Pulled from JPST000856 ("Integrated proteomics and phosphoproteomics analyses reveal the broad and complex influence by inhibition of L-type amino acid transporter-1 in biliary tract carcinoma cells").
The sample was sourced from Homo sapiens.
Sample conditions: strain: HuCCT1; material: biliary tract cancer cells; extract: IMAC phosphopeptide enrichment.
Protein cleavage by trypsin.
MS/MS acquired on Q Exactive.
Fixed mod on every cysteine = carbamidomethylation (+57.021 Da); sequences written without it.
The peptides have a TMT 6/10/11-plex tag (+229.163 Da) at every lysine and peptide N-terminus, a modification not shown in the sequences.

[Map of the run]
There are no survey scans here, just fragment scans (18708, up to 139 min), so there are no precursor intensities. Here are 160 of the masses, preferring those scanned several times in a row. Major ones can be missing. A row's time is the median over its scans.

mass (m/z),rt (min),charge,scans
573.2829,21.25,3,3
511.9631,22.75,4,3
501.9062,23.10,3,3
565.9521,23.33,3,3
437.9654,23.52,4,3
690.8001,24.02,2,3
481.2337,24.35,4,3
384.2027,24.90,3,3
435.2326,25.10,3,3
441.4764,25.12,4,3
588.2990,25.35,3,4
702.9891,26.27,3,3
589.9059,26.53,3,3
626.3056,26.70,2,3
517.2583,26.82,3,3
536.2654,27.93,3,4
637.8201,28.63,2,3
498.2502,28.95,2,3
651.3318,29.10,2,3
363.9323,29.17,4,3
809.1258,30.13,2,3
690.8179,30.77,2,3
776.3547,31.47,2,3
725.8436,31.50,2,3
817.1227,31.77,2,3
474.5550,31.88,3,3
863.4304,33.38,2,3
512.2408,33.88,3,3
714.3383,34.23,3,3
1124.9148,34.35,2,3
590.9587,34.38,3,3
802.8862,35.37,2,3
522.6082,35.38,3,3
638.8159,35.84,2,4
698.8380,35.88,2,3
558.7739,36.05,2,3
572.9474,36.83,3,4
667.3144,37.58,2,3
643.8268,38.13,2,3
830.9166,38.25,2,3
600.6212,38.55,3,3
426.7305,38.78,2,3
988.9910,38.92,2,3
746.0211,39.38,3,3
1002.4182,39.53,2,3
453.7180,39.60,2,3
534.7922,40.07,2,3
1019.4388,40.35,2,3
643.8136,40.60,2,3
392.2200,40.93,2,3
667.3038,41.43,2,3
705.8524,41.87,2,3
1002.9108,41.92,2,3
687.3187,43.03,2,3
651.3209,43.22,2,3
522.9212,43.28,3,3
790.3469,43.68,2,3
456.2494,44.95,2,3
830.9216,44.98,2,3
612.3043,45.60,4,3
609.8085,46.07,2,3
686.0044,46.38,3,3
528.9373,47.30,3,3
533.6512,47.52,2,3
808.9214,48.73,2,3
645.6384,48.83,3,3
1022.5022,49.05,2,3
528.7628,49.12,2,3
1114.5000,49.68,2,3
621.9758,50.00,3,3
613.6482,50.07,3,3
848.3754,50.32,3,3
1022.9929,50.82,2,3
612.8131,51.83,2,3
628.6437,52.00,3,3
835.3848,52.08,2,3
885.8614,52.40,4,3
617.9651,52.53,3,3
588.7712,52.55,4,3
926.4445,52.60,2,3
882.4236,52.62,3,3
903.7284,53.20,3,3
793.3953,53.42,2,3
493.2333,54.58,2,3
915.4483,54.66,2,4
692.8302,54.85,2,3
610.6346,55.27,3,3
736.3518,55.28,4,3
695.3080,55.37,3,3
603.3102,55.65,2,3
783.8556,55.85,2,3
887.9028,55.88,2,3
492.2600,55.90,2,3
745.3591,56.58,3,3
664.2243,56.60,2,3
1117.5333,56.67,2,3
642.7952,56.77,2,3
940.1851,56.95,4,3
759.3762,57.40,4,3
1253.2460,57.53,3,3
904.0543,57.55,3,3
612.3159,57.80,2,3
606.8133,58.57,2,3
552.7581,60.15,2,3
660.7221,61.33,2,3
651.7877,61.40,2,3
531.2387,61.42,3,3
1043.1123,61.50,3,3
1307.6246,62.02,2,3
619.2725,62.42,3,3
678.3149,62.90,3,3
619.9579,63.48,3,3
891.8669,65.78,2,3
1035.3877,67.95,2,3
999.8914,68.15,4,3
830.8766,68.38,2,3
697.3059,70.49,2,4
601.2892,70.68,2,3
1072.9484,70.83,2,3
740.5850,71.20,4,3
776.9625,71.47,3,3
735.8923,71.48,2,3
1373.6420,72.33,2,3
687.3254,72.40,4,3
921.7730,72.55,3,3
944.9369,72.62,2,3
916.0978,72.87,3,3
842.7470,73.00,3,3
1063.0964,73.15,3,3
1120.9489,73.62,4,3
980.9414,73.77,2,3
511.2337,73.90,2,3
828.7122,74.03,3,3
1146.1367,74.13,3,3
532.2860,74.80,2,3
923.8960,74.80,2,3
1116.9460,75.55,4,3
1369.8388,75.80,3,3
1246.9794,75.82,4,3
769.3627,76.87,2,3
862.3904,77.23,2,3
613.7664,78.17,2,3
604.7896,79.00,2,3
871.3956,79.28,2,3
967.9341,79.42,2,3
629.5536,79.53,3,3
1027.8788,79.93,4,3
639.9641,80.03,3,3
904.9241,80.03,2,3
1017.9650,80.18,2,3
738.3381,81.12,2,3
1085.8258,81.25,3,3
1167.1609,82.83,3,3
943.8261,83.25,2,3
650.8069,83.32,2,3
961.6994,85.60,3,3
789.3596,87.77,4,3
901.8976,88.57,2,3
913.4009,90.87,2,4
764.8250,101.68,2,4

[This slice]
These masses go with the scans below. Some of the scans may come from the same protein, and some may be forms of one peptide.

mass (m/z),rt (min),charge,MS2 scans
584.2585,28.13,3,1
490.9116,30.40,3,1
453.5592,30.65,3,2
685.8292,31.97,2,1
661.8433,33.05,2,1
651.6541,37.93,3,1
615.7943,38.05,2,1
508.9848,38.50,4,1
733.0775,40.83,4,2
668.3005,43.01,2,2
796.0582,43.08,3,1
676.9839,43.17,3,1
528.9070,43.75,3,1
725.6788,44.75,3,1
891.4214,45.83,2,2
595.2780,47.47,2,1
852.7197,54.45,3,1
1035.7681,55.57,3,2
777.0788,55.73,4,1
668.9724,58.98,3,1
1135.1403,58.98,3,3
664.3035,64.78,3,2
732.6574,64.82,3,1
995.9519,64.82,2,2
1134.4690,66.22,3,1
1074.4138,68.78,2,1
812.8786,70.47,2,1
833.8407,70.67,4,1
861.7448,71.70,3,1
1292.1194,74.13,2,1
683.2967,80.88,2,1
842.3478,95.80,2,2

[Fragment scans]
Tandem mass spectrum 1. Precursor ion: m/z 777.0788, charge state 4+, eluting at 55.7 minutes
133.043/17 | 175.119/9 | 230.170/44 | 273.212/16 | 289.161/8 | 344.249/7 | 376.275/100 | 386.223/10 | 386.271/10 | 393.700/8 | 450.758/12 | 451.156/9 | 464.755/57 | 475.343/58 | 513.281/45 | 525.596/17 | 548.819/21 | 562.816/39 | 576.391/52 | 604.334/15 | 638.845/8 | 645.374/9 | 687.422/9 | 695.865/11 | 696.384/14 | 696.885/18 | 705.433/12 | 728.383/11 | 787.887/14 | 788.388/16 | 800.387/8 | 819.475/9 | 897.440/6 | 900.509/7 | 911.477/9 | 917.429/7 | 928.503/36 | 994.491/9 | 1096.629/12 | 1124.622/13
Proposed peptide: RPTETNPVT[Phospho]S[Phospho]NS[Phospho]DEECNETVK (very high, 98%)
Marked peaks:
m/z 376.275: y1
m/z 475.343: y2
m/z 576.391: y3
m/z 705.433: y4
m/z 819.475: y5
m/z 386.271: b1
m/z 928.503: b6
m/z 464.755: b6^2
m/z 513.281: b7^2
m/z 1124.622: b8
m/z 562.816: b8^2
m/z 687.422: y4-18
m/z 696.384: b4-17
m/z 911.477: b6-17
m/z 604.334: b9-98^2
m/z 900.509: a6
m/z 1096.629: a8
m/z 133.043: imm(C(cam))
m/z 230.170: intact tag

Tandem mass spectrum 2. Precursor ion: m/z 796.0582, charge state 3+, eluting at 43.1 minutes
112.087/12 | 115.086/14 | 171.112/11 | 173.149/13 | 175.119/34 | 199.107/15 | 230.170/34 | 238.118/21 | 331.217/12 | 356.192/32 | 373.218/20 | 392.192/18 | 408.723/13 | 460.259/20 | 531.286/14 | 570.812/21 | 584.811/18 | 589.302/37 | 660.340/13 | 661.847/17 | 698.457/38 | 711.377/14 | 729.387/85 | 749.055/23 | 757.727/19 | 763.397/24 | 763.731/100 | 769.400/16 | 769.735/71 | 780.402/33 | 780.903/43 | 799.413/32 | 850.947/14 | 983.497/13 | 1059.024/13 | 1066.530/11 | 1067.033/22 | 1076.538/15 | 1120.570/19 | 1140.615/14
Proposed peptide: TEEARPSPAPGPGT[Phospho]PTGTPTR (very high, 99%)
Marked peaks:
m/z 175.119: y1
m/z 373.218: y3
m/z 531.286: y5
m/z 729.387: y7
m/z 331.217: b1
m/z 460.259: b2
m/z 589.302: b3
m/z 660.340: b4
m/z 408.723: b5^2
m/z 584.811: b9^2
m/z 661.847: b11^2
m/z 356.192: y3-17
m/z 711.377: y7-18
m/z 1120.570: y12-98
m/z 799.413: b5-17
m/z 983.497: b7-17
m/z 780.402: b14-98^2
m/z 763.397: precursor-98^3
m/z 171.112: PT-28 internal
m/z 199.107: PT internal
m/z 112.087: imm(R-17)
m/z 230.170: intact tag
m/z 780.903: b14-98^2 13C

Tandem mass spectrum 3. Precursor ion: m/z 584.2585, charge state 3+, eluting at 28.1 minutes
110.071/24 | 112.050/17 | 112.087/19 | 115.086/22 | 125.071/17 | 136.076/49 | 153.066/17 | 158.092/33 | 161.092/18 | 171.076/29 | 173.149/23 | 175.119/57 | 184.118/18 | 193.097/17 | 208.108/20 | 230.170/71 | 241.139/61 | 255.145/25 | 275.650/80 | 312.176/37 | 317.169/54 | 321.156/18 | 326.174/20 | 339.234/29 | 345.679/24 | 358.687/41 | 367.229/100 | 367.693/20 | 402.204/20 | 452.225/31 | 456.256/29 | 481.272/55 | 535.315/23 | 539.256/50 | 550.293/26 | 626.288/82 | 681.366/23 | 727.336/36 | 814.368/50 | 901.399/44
Proposed peptide: HNS[Phospho]TTSSTSSGGYR (high, 95%)
Marked peaks:
m/z 175.119: y1
m/z 452.225: y4
m/z 539.256: y5
m/z 626.288: y6
m/z 727.336: y7
m/z 814.368: y8
m/z 901.399: y9
m/z 367.229: b1
m/z 184.118: b1^2
m/z 481.272: b2
m/z 241.139: b2^2
m/z 158.092: y1-17
m/z 321.156: y2-17
m/z 550.293: b3-98
m/z 275.650: b3-98^2
m/z 326.174: b4-98^2
m/z 339.234: a1
m/z 110.071: imm(H)
m/z 112.087: imm(R-17)
m/z 136.076: imm(Y)
m/z 230.170: intact tag

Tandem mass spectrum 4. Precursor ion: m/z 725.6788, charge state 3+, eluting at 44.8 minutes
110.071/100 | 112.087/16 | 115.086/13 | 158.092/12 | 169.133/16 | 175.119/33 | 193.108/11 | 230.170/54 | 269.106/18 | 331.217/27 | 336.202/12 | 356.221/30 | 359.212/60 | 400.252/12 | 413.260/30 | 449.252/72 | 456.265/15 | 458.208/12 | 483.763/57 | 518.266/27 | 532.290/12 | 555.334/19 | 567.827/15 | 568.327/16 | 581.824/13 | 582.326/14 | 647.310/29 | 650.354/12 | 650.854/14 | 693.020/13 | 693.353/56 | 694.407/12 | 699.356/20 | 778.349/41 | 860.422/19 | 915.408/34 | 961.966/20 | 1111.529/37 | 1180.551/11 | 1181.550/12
Proposed peptide: EPVRADS[Phospho]PVHMEQQSR (very high, 99%)
Marked peaks:
m/z 175.119: y1
m/z 518.266: y4
m/z 647.310: y5
m/z 778.349: y6
m/z 915.408: y7
m/z 458.208: y7^2
m/z 1111.529: y9
m/z 359.212: b1
m/z 456.265: b2
m/z 555.334: b3
m/z 356.221: b4^2
m/z 449.252: b6^2
m/z 158.092: y1-17
m/z 1180.551: y10-98
m/z 694.407: b4-17
m/z 483.763: b7-98^2
m/z 532.290: b8-98^2
m/z 581.824: b9-98^2
m/z 650.354: b10-98^2
m/z 331.217: a1
m/z 693.020: precursor-98^3
m/z 269.106: HM internal
m/z 110.071: imm(H)
m/z 112.087: imm(R-17)
m/z 230.170: intact tag
m/z 582.326: b9-98^2 13C
m/z 650.854: b10-98^2 13C
m/z 1181.550: y10-98 13C

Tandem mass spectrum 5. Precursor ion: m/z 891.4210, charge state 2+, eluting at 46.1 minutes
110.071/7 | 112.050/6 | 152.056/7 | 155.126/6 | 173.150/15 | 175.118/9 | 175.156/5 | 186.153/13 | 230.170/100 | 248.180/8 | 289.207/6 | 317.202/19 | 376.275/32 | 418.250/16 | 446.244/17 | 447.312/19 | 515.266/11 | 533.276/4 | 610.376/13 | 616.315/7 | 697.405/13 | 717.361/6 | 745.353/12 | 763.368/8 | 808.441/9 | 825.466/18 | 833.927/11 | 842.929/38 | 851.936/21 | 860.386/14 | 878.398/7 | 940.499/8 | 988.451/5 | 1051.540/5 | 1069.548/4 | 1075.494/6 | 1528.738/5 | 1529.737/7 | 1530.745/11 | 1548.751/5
Proposed peptide: SEST[Phospho]ENQSYAK (high, 95%); SES[Phospho]TENQSYAK (very low, 5%)
Same sequence; the site is what is uncertain.
Marked peaks for the leading candidate:
m/z 376.275: y1
m/z 447.312: y2
m/z 610.376: y3
m/z 697.405: y4
m/z 825.466: y5
m/z 317.202: b1
m/z 446.244: b2
m/z 533.276: b3
m/z 808.441: y5-17
m/z 515.266: b3-18
m/z 616.315: b4-98
m/z 745.353: b5-98
m/z 289.207: a1
m/z 418.250: a2
m/z 230.170: intact tag

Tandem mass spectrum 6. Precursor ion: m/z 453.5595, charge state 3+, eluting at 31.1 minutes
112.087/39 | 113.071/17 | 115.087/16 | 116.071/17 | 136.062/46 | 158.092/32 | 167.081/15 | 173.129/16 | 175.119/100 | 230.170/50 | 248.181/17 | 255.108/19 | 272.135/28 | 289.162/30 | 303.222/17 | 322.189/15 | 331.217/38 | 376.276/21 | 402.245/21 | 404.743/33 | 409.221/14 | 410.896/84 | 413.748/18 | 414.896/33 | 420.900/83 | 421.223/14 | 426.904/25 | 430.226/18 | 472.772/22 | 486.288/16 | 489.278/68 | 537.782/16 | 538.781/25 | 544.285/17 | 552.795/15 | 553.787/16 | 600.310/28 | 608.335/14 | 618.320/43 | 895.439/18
Proposed peptide: TSS[Phospho]RESLNR (low, 45%); TS[Phospho]SRESLNR (low, 45%); T[Phospho]SSRESLNR (very low, 5%)
Same sequence; the site is what is uncertain.
Marked peaks for the leading candidate:
m/z 175.119: y1
m/z 289.162: y2
m/z 402.245: y3
m/z 489.278: y4
m/z 618.320: y5
m/z 331.217: b1
m/z 158.092: y1-17
m/z 272.135: y2-17
m/z 600.310: y5-18
m/z 322.189: b4-98^2
m/z 430.226: b6-98^2
m/z 303.222: a1
m/z 420.900: precursor-98^3
m/z 112.087: imm(R-17)
m/z 230.170: intact tag

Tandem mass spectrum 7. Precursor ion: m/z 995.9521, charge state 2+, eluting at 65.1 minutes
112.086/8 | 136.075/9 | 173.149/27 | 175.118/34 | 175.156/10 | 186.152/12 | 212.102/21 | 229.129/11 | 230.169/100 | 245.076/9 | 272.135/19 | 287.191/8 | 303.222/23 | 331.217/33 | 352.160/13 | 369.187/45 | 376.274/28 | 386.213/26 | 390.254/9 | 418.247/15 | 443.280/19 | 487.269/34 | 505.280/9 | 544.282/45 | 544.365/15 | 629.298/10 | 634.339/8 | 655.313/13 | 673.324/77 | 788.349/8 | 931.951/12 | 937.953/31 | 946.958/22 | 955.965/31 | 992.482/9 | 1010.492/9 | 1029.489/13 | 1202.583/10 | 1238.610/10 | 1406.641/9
Proposed peptide: TSSFT[Phospho]EQLDEGTPNR (moderate, 75%); TSS[Phospho]FTEQLDEGTPNR (very low, 20%)
Same sequence; the site is what is uncertain.
Marked peaks for the leading candidate:
m/z 175.118: y1
m/z 386.213: y3
m/z 544.282: y5
m/z 673.324: y6
m/z 788.349: y7
m/z 1029.489: y9
m/z 331.217: b1
m/z 418.247: b2
m/z 505.280: b3
m/z 272.135: y2-17
m/z 369.187: y3-17
m/z 655.313: y6-18
m/z 634.339: b4-18
m/z 992.482: b7-98
m/z 303.222: a1
m/z 390.254: a2
m/z 946.958: precursor-98^2
m/z 212.102: PN internal
m/z 245.076: DE internal
m/z 112.086: imm(R-17)
m/z 230.169: intact tag

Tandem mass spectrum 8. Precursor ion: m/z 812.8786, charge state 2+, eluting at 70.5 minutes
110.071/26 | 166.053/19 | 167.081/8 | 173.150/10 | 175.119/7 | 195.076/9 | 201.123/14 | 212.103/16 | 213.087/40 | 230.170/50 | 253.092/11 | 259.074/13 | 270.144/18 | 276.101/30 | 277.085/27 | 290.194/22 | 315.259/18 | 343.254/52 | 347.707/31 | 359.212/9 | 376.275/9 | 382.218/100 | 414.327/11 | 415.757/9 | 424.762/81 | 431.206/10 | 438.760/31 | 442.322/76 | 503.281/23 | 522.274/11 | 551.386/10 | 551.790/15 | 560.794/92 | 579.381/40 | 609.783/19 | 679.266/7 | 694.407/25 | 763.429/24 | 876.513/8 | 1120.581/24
Proposed peptide: LVHDS[Phospho]LEDLQM[Oxidation] (very high, 99%)
Marked peaks:
m/z 166.053: y1
m/z 343.254: b1
m/z 442.322: b2
m/z 579.381: b3
m/z 694.407: b4
m/z 431.206: b5^2
m/z 609.783: b8^2
m/z 276.101: y2-18
m/z 277.085: y2-17
m/z 763.429: b5-98
m/z 382.218: b5-98^2
m/z 876.513: b6-98
m/z 438.760: b6-98^2
m/z 503.281: b7-98^2
m/z 1120.581: b8-98
m/z 560.794: b8-98^2
m/z 315.259: a1
m/z 414.327: a2
m/z 551.386: a3
m/z 253.092: HD internal
m/z 110.071: imm(H)
m/z 230.170: intact tag

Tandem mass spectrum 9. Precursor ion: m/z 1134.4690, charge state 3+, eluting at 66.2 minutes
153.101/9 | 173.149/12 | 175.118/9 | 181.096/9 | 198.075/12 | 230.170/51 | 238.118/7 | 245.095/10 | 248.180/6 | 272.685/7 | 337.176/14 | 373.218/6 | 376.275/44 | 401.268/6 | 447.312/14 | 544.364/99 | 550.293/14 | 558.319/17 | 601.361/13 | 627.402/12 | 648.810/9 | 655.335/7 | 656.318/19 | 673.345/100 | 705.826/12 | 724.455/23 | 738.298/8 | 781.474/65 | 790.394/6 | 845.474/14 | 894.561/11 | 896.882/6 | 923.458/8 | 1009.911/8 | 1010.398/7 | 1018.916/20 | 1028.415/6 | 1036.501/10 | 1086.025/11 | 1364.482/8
Proposed peptide: GRDDPGQQET[Phospho]DS[Phospho]S[Phospho]EDEDIIGPM[Oxidation]PAK (moderate, 75%); another sequence or form (very low, 25%)
Marked peaks:
m/z 376.275: y1
m/z 447.312: y2
m/z 544.364: y3
m/z 272.685: y3^2
m/z 845.474: y6
m/z 558.319: b3
m/z 673.345: b4
m/z 337.176: b4^2
m/z 627.402: y4-64
m/z 724.455: y5-64
m/z 781.474: y6-64
m/z 894.561: y7-64
m/z 655.335: b4-18
m/z 656.318: b4-17
m/z 705.826: b11-98^2
m/z 245.095: PM[Oxidation] internal
m/z 230.170: intact tag

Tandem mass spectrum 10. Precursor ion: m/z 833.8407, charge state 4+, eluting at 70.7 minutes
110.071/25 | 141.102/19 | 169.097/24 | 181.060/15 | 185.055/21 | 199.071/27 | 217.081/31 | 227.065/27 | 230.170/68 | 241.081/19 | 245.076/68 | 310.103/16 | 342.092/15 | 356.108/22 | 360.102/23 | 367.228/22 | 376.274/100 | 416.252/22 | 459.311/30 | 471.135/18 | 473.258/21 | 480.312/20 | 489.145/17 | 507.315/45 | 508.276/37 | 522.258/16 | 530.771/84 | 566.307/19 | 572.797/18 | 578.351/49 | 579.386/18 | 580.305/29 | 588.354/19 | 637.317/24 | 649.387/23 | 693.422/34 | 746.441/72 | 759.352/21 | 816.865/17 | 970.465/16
Proposed peptide: HIVNHDDVFEES[Phospho]EELS[Phospho]S[Phospho]DEEM[Oxidation]K (moderate, 70%); another sequence or form (very low, 30%)
Marked peaks:
m/z 376.274: y1
m/z 367.228: b1
m/z 480.312: b2
m/z 579.386: b3
m/z 693.422: b4
m/z 473.258: b6^2
m/z 530.771: b7^2
m/z 580.305: b8^2
m/z 522.258: b11^3
m/z 459.311: y2-64
m/z 588.354: y3-64
m/z 110.071: imm(H)
m/z 230.170: intact tag

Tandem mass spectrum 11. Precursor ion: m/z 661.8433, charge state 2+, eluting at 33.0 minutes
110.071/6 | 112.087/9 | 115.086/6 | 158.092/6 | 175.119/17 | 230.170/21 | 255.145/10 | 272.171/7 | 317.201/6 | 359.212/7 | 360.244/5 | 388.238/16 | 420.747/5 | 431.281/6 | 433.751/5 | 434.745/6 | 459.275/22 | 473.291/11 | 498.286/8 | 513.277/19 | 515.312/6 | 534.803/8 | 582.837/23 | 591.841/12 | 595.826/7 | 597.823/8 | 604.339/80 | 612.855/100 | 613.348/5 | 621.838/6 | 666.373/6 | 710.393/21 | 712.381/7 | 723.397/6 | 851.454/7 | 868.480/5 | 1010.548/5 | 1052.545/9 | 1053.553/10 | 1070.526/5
Proposed peptide: ERPAGQLS[Phospho]R (very high, 99%)
Marked peaks:
m/z 175.119: y1
m/z 359.212: b1
m/z 515.312: b2
m/z 868.480: b6
m/z 434.745: b6^2
m/z 158.092: y1-17
m/z 710.393: y7-98
m/z 433.751: y8-98^2
m/z 498.286: b2-17
m/z 666.373: b4-17
m/z 723.397: b5-17
m/z 851.454: b6-17
m/z 612.855: precursor-98^2
m/z 112.087: imm(R-17)
m/z 230.170: intact tag

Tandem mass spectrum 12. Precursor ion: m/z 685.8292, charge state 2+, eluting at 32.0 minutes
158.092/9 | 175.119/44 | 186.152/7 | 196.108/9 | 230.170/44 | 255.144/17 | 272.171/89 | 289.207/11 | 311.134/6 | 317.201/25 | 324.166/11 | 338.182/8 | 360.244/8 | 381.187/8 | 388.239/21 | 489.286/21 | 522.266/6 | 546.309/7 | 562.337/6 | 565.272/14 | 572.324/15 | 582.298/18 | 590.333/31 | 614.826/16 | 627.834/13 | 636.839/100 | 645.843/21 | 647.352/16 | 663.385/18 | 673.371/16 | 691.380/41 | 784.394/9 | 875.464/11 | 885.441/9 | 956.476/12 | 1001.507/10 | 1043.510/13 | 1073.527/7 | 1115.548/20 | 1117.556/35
Proposed peptide: SATTTPSGS[Phospho]PR (very high, 98%)
Marked peaks:
m/z 175.119: y1
m/z 272.171: y2
m/z 317.201: b1
m/z 388.239: b2
m/z 489.286: b3
m/z 590.333: b4
m/z 691.380: b5
m/z 875.464: b7
m/z 158.092: y1-17
m/z 255.144: y2-17
m/z 582.298: y6-98
m/z 784.394: y8-98
m/z 885.441: y9-98
m/z 956.476: y10-98
m/z 572.324: b4-18
m/z 673.371: b5-18
m/z 1001.507: b9-98
m/z 289.207: a1
m/z 360.244: a2
m/z 562.337: a4
m/z 663.385: a5
m/z 636.839: precursor-98^2
m/z 230.170: intact tag

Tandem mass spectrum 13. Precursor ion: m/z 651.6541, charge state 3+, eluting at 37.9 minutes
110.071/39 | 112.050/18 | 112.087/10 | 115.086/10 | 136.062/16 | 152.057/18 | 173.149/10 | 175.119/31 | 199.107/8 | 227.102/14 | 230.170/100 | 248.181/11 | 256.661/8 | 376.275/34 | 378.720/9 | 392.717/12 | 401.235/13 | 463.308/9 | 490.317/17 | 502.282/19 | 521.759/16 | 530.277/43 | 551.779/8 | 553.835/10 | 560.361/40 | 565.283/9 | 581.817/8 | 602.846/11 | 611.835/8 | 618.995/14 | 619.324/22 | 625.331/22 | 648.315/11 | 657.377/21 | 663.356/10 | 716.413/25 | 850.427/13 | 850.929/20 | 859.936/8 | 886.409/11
Proposed peptide: GNEPGSDRSPS[Phospho]PSK (high, 90%); GNEPGSDRS[Phospho]PSPSK (very low, 10%)
Same sequence; the site is what is uncertain.
Marked peaks for the leading candidate:
m/z 376.275: y1
m/z 463.308: y2
m/z 560.361: y3
m/z 401.235: b2
m/z 530.277: b3
m/z 886.409: b7
m/z 521.759: b8^2
m/z 663.356: y11-98^2
m/z 648.315: b11-98^2
m/z 502.282: a3
m/z 618.995: precursor-98^3
m/z 112.087: imm(R-17)
m/z 230.170: intact tag
m/z 619.324: precursor-98^3 13C

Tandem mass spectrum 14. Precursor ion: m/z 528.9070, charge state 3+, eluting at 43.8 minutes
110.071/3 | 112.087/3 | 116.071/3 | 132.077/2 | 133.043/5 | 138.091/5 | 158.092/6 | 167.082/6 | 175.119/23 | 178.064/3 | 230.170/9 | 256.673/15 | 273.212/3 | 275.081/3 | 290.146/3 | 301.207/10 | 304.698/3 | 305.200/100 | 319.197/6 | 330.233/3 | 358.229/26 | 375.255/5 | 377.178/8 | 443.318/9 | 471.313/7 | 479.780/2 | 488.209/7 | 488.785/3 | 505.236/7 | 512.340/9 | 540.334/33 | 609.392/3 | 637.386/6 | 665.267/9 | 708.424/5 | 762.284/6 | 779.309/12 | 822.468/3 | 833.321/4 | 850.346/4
Proposed peptide: AGLS[Phospho]PANCQSDR (very high, 99%)
Marked peaks:
m/z 175.119: y1
m/z 290.146: y2
m/z 377.178: y3
m/z 505.236: y4
m/z 665.267: y5
m/z 779.309: y6
m/z 850.346: y7
m/z 301.207: b1
m/z 358.229: b2
m/z 471.313: b3
m/z 158.092: y1-17
m/z 488.209: y4-17
m/z 762.284: y6-17
m/z 833.321: y7-17
m/z 540.334: b4-98
m/z 637.386: b5-98
m/z 708.424: b6-98
m/z 822.468: b7-98
m/z 273.212: a1
m/z 330.233: a2
m/z 443.318: a3
m/z 275.081: NC internal
m/z 112.087: imm(R-17)
m/z 133.043: imm(C(cam))
m/z 230.170: intact tag

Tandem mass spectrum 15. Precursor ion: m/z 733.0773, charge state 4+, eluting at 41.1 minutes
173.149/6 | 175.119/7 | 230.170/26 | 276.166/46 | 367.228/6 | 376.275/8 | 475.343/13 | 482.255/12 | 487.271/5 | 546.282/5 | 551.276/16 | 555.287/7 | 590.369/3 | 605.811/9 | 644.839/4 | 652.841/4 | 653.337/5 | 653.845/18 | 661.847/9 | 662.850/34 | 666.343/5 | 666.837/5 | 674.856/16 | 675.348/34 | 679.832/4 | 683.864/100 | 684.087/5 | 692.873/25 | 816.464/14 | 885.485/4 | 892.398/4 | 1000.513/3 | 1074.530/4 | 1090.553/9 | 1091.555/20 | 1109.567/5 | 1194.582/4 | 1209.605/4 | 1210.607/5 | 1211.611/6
Proposed peptide: no peptide assigned

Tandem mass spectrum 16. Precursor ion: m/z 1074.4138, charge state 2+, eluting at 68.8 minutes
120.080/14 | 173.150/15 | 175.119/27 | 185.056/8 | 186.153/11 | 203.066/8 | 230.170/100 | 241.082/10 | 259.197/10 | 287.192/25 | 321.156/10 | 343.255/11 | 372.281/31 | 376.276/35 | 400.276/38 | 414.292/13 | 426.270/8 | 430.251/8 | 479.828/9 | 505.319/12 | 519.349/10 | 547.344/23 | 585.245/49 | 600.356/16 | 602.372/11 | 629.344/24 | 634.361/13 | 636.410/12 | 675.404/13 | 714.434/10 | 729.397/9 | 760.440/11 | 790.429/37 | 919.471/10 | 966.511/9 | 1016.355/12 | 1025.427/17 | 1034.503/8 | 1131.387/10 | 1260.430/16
Proposed peptide: GLFQDEDS[Phospho]CSDCSYR (moderate, 65%); GLFQDEDSCS[Phospho]DCSYR (very low, 30%)
Same sequence; the site is what is uncertain.
Marked peaks for the leading candidate:
m/z 175.119: y1
m/z 585.245: y4
m/z 287.192: b1
m/z 400.276: b2
m/z 547.344: b3
m/z 675.404: b4
m/z 790.429: b5
m/z 919.471: b6
m/z 1034.503: b7
m/z 321.156: y2-17
m/z 1016.355: y8-98
m/z 1131.387: y9-98
m/z 1260.430: y10-98
m/z 259.197: a1
m/z 372.281: a2
m/z 519.349: a3
m/z 1025.427: precursor-98^2
m/z 185.056: SD-18 internal
m/z 203.066: SD internal
m/z 120.080: imm(F)
m/z 230.170: intact tag

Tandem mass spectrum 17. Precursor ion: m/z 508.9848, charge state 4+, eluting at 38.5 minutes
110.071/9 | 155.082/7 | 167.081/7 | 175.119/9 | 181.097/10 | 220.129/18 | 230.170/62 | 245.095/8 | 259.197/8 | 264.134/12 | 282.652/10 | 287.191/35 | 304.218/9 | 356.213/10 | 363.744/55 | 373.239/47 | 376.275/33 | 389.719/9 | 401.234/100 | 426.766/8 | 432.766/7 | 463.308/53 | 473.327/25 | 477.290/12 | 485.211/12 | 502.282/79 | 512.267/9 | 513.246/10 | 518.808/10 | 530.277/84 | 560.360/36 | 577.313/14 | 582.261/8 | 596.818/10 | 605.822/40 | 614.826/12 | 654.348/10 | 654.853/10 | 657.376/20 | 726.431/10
Compared with scan 13, the neutral mass is about 79.97 Da heavier. Shared peaks include that scan's b2, b3, y1, y2 and y3.
Proposed peptide: GNEPGSDRS[Phospho]PS[Phospho]PSK (moderate, 65%); GNEPGS[Phospho]DRSPS[Phospho]PSK (very low, 15%); GNEPGS[Phospho]DRS[Phospho]PSPSK (very low, 15%)
Same sequence; the site is what is uncertain.
Marked peaks for the leading candidate:
m/z 376.275: y1
m/z 463.308: y2
m/z 560.360: y3
m/z 287.191: b1
m/z 401.234: b2
m/z 530.277: b3
m/z 726.431: y5-98
m/z 512.267: b3-18
m/z 513.246: b3-17
m/z 259.197: a1
m/z 373.239: a2
m/z 502.282: a3
m/z 155.082: PG internal
m/z 230.170: intact tag

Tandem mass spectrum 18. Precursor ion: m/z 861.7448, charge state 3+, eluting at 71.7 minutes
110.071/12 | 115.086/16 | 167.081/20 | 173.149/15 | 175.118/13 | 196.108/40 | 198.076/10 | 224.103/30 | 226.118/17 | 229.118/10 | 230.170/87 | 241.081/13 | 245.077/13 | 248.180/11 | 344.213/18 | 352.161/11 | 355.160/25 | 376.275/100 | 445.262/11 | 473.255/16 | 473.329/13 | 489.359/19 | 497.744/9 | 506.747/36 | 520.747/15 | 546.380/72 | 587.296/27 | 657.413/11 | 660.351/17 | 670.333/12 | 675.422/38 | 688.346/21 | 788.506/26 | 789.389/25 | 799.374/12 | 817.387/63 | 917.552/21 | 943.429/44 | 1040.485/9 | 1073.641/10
Proposed peptide: NENTEGS[Phospho]PQEDGVELEGLK (very high, 99%)
Marked peaks:
m/z 376.275: y1
m/z 489.359: y2
m/z 546.380: y3
m/z 675.422: y4
m/z 788.506: y5
m/z 917.552: y6
m/z 1073.641: y8
m/z 344.213: b1
m/z 473.255: b2
m/z 587.296: b3
m/z 688.346: b4
m/z 817.387: b5
m/z 657.413: y4-18
m/z 670.333: b4-18
m/z 799.374: b5-18
m/z 943.429: b7-98
m/z 1040.485: b8-98
m/z 445.262: a2
m/z 660.351: a4
m/z 789.389: a5
m/z 226.118: PQ internal
m/z 229.118: VE internal
m/z 245.077: ED internal
m/z 355.160: PQE internal
m/z 230.170: intact tag

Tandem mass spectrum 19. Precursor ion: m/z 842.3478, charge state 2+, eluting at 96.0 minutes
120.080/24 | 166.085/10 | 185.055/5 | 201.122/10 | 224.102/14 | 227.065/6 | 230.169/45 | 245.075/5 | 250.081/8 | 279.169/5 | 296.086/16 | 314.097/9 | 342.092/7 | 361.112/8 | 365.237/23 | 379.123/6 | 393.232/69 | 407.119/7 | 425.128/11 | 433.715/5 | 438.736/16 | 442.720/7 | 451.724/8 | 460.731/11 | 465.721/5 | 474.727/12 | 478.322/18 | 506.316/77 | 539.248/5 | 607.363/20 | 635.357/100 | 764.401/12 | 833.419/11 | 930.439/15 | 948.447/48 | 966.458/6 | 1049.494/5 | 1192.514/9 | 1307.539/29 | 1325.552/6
Proposed peptide: YLEES[Phospho]DEDDLF (very high, 99%)
Marked peaks:
m/z 166.085: y1
m/z 279.169: y2
m/z 393.232: b1
m/z 506.316: b2
m/z 635.357: b3
m/z 764.401: b4
m/z 833.419: b5-98
m/z 948.447: b6-98
m/z 1192.514: b8-98
m/z 1307.539: b9-98
m/z 365.237: a1
m/z 478.322: a2
m/z 607.363: a3
m/z 227.065: DE-18 internal
m/z 245.075: DE internal
m/z 120.080: imm(F)
m/z 230.169: intact tag

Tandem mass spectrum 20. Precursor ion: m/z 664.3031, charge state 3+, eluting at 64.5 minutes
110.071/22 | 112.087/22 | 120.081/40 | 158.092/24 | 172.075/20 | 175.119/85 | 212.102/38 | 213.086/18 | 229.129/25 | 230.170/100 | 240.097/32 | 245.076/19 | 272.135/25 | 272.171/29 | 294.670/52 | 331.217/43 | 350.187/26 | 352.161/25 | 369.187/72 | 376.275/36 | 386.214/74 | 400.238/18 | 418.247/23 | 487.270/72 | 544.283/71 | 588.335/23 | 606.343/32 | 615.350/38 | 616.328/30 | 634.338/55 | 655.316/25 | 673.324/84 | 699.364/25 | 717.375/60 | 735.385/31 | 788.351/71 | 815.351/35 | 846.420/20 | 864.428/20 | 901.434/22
Proposed peptide: TSS[Phospho]FTEQLDEGTPNR (high, 90%)
Marked peaks:
m/z 175.119: y1
m/z 386.214: y3
m/z 544.283: y5
m/z 673.324: y6
m/z 788.351: y7
m/z 901.434: y8
m/z 331.217: b1
m/z 418.247: b2
m/z 158.092: y1-17
m/z 272.135: y2-17
m/z 369.187: y3-17
m/z 655.316: y6-18
m/z 400.238: b2-18
m/z 634.338: b4-98
m/z 735.385: b5-98
m/z 815.351: b5-18
m/z 864.428: b6-98
m/z 212.102: PN internal
m/z 245.076: DE internal
m/z 112.087: imm(R-17)
m/z 120.081: imm(F)
m/z 230.170: intact tag

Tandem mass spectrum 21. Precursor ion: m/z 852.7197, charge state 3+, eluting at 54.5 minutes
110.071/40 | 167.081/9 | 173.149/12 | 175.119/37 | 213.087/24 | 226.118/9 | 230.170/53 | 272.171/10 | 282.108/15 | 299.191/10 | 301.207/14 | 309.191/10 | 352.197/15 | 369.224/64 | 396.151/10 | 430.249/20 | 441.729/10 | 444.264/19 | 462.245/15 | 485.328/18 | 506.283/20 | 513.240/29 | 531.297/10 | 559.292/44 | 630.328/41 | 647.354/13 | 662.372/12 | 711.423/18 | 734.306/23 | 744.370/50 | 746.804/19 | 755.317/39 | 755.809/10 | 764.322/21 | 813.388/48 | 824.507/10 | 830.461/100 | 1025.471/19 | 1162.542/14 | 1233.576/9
Proposed peptide: AEEANS[Phospho]PDVTAGCDPAGVHPPR (very high, 99%)
Marked peaks:
m/z 175.119: y1
m/z 272.171: y2
m/z 369.224: y3
m/z 506.283: y4
m/z 662.372: y6
m/z 830.461: y8
m/z 1162.542: y11
m/z 1233.576: y12
m/z 301.207: b1
m/z 430.249: b2
m/z 559.292: b3
m/z 630.328: b4
m/z 744.370: b5
m/z 352.197: y3-17
m/z 813.388: b6-98
m/z 1025.471: b8-98
m/z 531.297: a3
m/z 213.087: PD internal
m/z 226.118: PAG internal
m/z 462.245: PAGVH internal
m/z 110.071: imm(H)
m/z 230.170: intact tag

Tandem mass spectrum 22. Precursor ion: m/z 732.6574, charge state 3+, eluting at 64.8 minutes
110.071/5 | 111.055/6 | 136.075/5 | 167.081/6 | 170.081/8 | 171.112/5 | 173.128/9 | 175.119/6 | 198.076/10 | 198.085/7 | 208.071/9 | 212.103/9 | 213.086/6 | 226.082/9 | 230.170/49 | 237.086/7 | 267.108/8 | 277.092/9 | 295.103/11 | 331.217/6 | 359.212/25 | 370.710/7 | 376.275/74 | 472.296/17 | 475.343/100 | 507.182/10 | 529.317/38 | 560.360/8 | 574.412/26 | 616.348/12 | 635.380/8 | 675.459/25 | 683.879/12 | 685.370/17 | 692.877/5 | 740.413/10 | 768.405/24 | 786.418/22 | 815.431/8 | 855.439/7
Proposed peptide: EIGSS[Phospho]TSS[Phospho]S[Phospho]SETVVK (very low, 10%); EIGSS[Phospho]TSSS[Phospho]S[Phospho]ETVVK (very low, 10%); EIGSS[Phospho]TSS[Phospho]SS[Phospho]ETVVK (very low, 10%); EIGSS[Phospho]TS[Phospho]SS[Phospho]SETVVK (very low, 10%); another sequence or form (low, 60%)
Same sequence; the site is what is uncertain.
Marked peaks for the leading candidate:
m/z 376.275: y1
m/z 475.343: y2
m/z 574.412: y3
m/z 675.459: y4
m/z 359.212: b1
m/z 472.296: b2
m/z 529.317: b3
m/z 616.348: b4
m/z 685.370: b5-98
m/z 786.418: b6-98
m/z 331.217: a1
m/z 171.112: IG internal
m/z 230.170: intact tag

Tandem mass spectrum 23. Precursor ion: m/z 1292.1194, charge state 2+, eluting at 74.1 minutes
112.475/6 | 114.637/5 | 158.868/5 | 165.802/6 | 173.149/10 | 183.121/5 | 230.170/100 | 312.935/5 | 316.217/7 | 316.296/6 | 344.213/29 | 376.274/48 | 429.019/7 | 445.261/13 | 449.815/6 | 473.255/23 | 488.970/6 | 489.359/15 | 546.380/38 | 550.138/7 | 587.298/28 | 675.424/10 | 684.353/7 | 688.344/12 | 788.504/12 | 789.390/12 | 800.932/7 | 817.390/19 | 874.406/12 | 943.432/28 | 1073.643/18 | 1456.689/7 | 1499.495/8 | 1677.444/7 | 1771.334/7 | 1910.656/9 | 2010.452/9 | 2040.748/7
The same neutral mass as scan 18, at another charge, but 2 min later. Recurring here: that scan's b4, b5, y1, y2, y3, y4, y5 and y8.
Proposed peptide: NENTEGS[Phospho]PQEDGVELEGLK (very high, 99%)
Marked peaks:
m/z 376.274: y1
m/z 489.359: y2
m/z 546.380: y3
m/z 675.424: y4
m/z 788.504: y5
m/z 1073.643: y8
m/z 344.213: b1
m/z 473.255: b2
m/z 587.298: b3
m/z 688.344: b4
m/z 817.390: b5
m/z 874.406: b6
m/z 943.432: b7-98
m/z 316.217: a1
m/z 445.261: a2
m/z 789.390: a5
m/z 230.170: intact tag

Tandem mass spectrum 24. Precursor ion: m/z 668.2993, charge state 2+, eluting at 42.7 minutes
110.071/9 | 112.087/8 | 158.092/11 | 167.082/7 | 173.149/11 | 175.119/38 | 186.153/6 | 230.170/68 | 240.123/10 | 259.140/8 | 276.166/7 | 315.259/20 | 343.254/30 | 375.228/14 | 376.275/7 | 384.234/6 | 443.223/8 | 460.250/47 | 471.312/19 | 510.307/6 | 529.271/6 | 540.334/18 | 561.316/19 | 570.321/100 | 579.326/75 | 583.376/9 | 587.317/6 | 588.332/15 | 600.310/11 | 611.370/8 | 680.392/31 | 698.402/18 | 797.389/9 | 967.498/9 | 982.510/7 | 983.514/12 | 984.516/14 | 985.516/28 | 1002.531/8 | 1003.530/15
Proposed peptide: LQS[Phospho]AS[Phospho]PSTR (high, 95%)
Marked peaks:
m/z 175.119: y1
m/z 276.166: y2
m/z 460.250: y4
m/z 343.254: b1
m/z 471.312: b2
m/z 158.092: y1-17
m/z 259.140: y2-17
m/z 443.223: y4-17
m/z 529.271: y5-98
m/z 600.310: y6-98
m/z 540.334: b3-98
m/z 611.370: b4-98
m/z 315.259: a1
m/z 112.087: imm(R-17)
m/z 230.170: intact tag

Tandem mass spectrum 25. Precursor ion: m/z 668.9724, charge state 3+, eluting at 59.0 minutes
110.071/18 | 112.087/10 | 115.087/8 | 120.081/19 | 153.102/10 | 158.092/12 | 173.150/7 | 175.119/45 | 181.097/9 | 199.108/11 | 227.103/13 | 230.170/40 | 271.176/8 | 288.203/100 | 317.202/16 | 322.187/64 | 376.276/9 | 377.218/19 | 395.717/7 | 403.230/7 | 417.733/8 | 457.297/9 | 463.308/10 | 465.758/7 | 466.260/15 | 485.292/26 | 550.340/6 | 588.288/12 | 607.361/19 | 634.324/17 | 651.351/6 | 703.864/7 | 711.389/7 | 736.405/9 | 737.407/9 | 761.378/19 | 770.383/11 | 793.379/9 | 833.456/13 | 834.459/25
Proposed peptide: TSTDRHS[Phospho]LS[Phospho]LDDIR (high, 85%); another sequence or form (very low, 15%)
Marked peaks:
m/z 175.119: y1
m/z 288.203: y2
m/z 403.230: y3
m/z 634.324: b4
m/z 395.717: b5^2
m/z 158.092: y1-17
m/z 271.176: y2-17
m/z 110.071: imm(H)
m/z 112.087: imm(R-17)
m/z 230.170: intact tag

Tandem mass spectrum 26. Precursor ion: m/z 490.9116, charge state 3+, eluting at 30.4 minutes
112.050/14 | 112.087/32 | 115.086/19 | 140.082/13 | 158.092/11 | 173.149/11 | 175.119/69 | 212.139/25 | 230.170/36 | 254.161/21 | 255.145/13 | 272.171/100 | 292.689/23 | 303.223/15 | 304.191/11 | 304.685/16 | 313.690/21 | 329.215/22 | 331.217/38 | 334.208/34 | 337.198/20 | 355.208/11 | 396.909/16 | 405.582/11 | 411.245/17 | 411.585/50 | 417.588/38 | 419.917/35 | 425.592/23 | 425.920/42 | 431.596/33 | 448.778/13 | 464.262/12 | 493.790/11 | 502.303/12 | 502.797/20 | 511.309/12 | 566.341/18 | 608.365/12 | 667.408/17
Proposed peptide: TPRT[Phospho]PRT[Phospho]PR (very high, 99%)
Marked peaks:
m/z 175.119: y1
m/z 272.171: y2
m/z 331.217: b1
m/z 292.689: b3^2
m/z 158.092: y1-17
m/z 254.161: y2-18
m/z 255.145: y2-17
m/z 355.208: y3-98
m/z 511.309: y4-98
m/z 608.365: y5-98
m/z 304.685: y5-98^2
m/z 667.408: b4-98
m/z 334.208: b4-98^2
m/z 303.223: a1
m/z 112.087: imm(R-17)
m/z 230.170: intact tag

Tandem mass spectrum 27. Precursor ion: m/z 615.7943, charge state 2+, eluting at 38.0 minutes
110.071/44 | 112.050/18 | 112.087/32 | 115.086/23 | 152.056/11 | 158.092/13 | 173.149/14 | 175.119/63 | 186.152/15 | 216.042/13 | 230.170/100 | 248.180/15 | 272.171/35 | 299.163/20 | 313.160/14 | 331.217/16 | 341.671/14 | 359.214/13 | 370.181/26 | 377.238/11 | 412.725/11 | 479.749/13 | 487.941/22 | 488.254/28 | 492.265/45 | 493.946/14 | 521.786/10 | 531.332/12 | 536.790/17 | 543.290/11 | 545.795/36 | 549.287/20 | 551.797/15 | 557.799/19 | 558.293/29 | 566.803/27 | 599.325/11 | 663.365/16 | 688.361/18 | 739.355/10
Proposed peptide: FDGRPSS[Phospho]R (high, 85%); FDGRPS[Phospho]SR (very low, 10%)
Same sequence; the site is what is uncertain.
Marked peaks for the leading candidate:
m/z 175.119: y1
m/z 377.238: b1
m/z 492.265: b2
m/z 549.287: b3
m/z 158.092: y1-17
m/z 688.361: b4-17
m/z 479.749: b7-98^2
m/z 566.803: precursor-98^2
m/z 112.087: imm(R-17)
m/z 230.170: intact tag

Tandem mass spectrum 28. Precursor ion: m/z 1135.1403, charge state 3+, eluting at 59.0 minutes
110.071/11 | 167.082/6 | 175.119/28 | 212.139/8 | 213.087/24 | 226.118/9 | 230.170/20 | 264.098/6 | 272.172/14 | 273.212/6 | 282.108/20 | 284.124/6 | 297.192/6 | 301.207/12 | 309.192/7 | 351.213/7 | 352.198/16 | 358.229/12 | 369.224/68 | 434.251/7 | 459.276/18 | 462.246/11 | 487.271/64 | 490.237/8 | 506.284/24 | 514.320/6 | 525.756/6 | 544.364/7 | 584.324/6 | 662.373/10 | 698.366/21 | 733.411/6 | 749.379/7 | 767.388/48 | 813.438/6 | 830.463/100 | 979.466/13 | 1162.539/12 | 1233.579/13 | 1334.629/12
Compared with scan 21, the neutral mass is about 847.26 Da heavier. The peaks in common include that scan's y1, y2, y3, y4, y6, y8, y11 and y12.
Proposed peptide: AGEPNS[Phospho]PDAEEANS[Phospho]PDVTAGCDPAGVHPPR (high, 95%)
Marked peaks:
m/z 175.119: y1
m/z 272.172: y2
m/z 369.224: y3
m/z 506.284: y4
m/z 662.373: y6
m/z 733.411: y7
m/z 830.463: y8
m/z 1162.539: y11
m/z 1233.579: y12
m/z 1334.629: y13
m/z 301.207: b1
m/z 358.229: b2
m/z 487.271: b3
m/z 584.324: b4
m/z 698.366: b5
m/z 351.213: y3-18
m/z 352.198: y3-17
m/z 813.438: y8-17
m/z 767.388: b6-98
m/z 979.466: b8-98
m/z 273.212: a1
m/z 459.276: a3
m/z 213.087: PD internal
m/z 226.118: PAG internal
m/z 284.124: GEP internal
m/z 462.246: PAGVH internal
m/z 110.071: imm(H)
m/z 230.170: intact tag

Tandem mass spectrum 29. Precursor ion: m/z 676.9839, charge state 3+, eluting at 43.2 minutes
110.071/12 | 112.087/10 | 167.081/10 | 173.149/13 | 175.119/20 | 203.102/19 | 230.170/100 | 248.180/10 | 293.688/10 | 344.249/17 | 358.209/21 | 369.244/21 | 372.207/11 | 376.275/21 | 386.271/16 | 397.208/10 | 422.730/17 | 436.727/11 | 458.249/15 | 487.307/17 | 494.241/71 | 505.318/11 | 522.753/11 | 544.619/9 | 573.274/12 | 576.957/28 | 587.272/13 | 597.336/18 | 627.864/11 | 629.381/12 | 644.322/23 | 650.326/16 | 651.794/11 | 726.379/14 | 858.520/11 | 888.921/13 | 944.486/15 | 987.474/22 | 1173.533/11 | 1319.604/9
Proposed peptide: RPMEEDGEEKS[Phospho]PS (very high, 98%)
Marked peaks:
m/z 203.102: y2
m/z 386.271: b1
m/z 372.207: b4^2
m/z 436.727: b5^2
m/z 987.474: b6
m/z 494.241: b6^2
m/z 522.753: b7^2
m/z 1173.533: b8
m/z 587.272: b8^2
m/z 651.794: b9^2
m/z 629.381: y4-98
m/z 944.486: y7-98
m/z 597.336: b3-17
m/z 726.379: b4-17
m/z 644.322: precursor-98^3
m/z 112.087: imm(R-17)
m/z 230.170: intact tag

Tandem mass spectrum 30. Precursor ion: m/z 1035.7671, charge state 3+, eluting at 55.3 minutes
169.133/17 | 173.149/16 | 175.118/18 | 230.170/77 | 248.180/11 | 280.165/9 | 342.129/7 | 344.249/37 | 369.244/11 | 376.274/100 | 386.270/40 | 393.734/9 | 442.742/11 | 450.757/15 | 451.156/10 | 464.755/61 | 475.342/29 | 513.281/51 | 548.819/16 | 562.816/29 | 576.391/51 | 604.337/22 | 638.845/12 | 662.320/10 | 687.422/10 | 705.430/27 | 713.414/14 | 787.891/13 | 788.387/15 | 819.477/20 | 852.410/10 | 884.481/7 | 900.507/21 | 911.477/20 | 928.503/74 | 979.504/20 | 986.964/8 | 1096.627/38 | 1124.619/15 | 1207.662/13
The same neutral mass as scan 1, in a different charge state and at about the same time. The peaks in common include scan 1's b7^2, b8, b8^2, y1, y2, y3, y4 and y5.
Proposed peptide: RPTETNPVT[Phospho]S[Phospho]NS[Phospho]DEECNETVK (very high, 98%)
Marked peaks:
m/z 376.274: y1
m/z 475.342: y2
m/z 576.391: y3
m/z 705.430: y4
m/z 819.477: y5
m/z 979.504: y6
m/z 386.270: b1
m/z 713.414: b4
m/z 928.503: b6
m/z 464.755: b6^2
m/z 513.281: b7^2
m/z 1124.619: b8
m/z 562.816: b8^2
m/z 687.422: y4-18
m/z 911.477: b6-17
m/z 1207.662: b9-98
m/z 604.337: b9-98^2
m/z 900.507: a6
m/z 1096.627: a8
m/z 230.170: intact tag

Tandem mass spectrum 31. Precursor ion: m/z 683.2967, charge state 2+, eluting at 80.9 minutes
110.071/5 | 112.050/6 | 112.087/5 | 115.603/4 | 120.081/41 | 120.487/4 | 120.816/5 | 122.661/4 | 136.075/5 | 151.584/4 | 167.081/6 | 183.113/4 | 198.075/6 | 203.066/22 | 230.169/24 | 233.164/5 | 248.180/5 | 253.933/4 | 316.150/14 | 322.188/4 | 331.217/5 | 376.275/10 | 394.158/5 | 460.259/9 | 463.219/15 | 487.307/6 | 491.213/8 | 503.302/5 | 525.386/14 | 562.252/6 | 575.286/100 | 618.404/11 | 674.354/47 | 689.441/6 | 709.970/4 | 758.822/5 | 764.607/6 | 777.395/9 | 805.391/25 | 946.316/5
Proposed peptide: TEDVMFIS[Phospho]D (very high, 99%)
Marked peaks:
m/z 331.217: b1
m/z 460.259: b2
m/z 575.286: b3
m/z 674.354: b4
m/z 805.391: b5
m/z 203.066: y2-98
m/z 316.150: y3-98
m/z 463.219: y4-98
m/z 777.395: a5
m/z 120.081: imm(F)
m/z 230.169: intact tag

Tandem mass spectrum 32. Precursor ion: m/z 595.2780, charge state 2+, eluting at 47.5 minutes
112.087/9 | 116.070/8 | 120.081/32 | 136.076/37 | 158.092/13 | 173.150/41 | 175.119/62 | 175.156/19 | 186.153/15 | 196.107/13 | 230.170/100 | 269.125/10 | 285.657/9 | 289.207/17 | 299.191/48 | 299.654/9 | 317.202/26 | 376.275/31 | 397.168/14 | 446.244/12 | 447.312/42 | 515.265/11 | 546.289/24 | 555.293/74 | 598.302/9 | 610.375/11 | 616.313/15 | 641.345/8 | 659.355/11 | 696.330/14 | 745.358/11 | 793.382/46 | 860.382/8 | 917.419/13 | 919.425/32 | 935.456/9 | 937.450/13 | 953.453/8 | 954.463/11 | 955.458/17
Proposed peptide: S[Phospho]PGSTFER (moderate, 65%); S[Phospho]PFGSTER (very low, 35%)
More than one peptide fits the precursor and some of the fragments.
Marked peaks for the leading candidate:
m/z 175.119: y1
m/z 696.330: y6
m/z 793.382: y7
m/z 397.168: b1
m/z 158.092: y1-17
m/z 641.345: b5-98
m/z 546.289: precursor-98^2
m/z 112.087: imm(R-17)
m/z 120.081: imm(F)
m/z 230.170: intact tag

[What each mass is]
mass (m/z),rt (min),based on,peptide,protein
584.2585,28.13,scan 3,HNS[Phospho]TTSSTSSGGYR,ABI1
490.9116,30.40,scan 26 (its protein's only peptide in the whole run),TPRT[Phospho]PRT[Phospho]PR,MED13 (or a close relative) (rests on one peptide)
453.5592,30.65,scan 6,TSS[Phospho]RESLNR (site uncertain),GOLGA4
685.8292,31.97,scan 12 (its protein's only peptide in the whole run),SATTTPSGS[Phospho]PR,AAK1 (rests on one peptide)
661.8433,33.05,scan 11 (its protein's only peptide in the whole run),ERPAGQLS[Phospho]R,DVL1 (rests on one peptide)
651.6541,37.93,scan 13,GNEPGSDRSPS[Phospho]PSK (site uncertain),RPRD2
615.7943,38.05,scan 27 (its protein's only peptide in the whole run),FDGRPSS[Phospho]R (site uncertain),KIRREL1 (rests on one peptide)
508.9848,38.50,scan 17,GNEPGSDRS[Phospho]PS[Phospho]PSK (site uncertain),RPRD2
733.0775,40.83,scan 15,unlabelled,-
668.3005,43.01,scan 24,LQS[Phospho]AS[Phospho]PSTR,COL17A1
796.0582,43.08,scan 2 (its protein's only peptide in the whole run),TEEARPSPAPGPGT[Phospho]PTGTPTR,TBC1D10B (rests on one peptide)
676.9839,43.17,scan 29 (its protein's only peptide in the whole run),RPMEEDGEEKS[Phospho]PS,ILF3 (rests on one peptide)
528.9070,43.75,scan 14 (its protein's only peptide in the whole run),AGLS[Phospho]PANCQSDR,BMS1 (rests on one peptide)
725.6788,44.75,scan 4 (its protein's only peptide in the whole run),EPVRADS[Phospho]PVHMEQQSR,MED26 (rests on one peptide)
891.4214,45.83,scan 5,SEST[Phospho]ENQSYAK (site uncertain),ERBIN
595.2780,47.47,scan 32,S[Phospho]PGSTFER (uncertain),"COL17A1, if the peptide is right"
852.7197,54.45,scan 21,AEEANS[Phospho]PDVTAGCDPAGVHPPR,NSUN2
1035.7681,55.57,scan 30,RPTETNPVT[Phospho]S[Phospho]NS[Phospho]DEECNETVK,ATRX
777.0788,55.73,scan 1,RPTETNPVT[Phospho]S[Phospho]NS[Phospho]DEECNETVK,ATRX
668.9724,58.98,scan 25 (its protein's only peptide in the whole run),TSTDRHS[Phospho]LS[Phospho]LDDIR,FRMD6 (rests on one peptide)
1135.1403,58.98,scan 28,AGEPNS[Phospho]PDAEEANS[Phospho]PDVTAGCDPAGVHPPR,NSUN2
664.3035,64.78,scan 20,TSS[Phospho]FTEQLDEGTPNR,GOLGA4
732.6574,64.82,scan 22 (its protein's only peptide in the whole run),EIGSS[Phospho]TSS[Phospho]S[Phospho]SETVVK (only a guess),"FRMD6, if the peptide is right (rests on one peptide)"
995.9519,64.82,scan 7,TSSFT[Phospho]EQLDEGTPNR (site uncertain),GOLGA4
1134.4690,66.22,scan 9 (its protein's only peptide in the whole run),GRDDPGQQET[Phospho]DS[Phospho]S[Phospho]EDEDIIGPM[Oxidation]PAK (uncertain),"GPALPP1, if the peptide is right (rests on one peptide)"
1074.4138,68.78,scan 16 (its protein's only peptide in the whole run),GLFQDEDS[Phospho]CSDCSYR (site uncertain),SHCBP1 (rests on one peptide)
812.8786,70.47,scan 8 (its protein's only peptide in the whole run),LVHDS[Phospho]LEDLQM[Oxidation],ATP13A3 (rests on one peptide)
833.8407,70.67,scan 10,HIVNHDDVFEES[Phospho]EELS[Phospho]S[Phospho]DEEM[Oxidation]K (uncertain),"ERBIN, if the peptide is right"
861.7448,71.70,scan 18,NENTEGS[Phospho]PQEDGVELEGLK,TOP2A
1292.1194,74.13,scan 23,NENTEGS[Phospho]PQEDGVELEGLK,TOP2A
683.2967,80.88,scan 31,TEDVMFIS[Phospho]D,ERBIN
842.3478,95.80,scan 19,YLEES[Phospho]DEDDLF,TOP2A

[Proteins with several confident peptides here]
- Scans 5 and 31: 2 peptides of Erbin (ERBIN, Q96RT1). These scans cover residues 433-441 and 1013-1023 of its 1412 residues. Scan 10 may belong here too.
- Scans 6, 7 and 20: 2 peptides of Golgin subfamily A member 4 (GOLGA4, Q13439). These scans cover residues 39-53 and 96-104 of its 2230 residues.
- Scans 18, 19 and 23: 2 peptides of DNA topoisomerase 2-alpha (TOP2A, P11388). These scans cover residues 1241-1259 and 1521-1531 of its 1531 residues.
- Scans 21 and 28: 2 peptides of RNA cytosine C(5)-methyltransferase NSUN2 (NSUN2, Q08J23). These scans cover residues 738-767 of its 767 residues.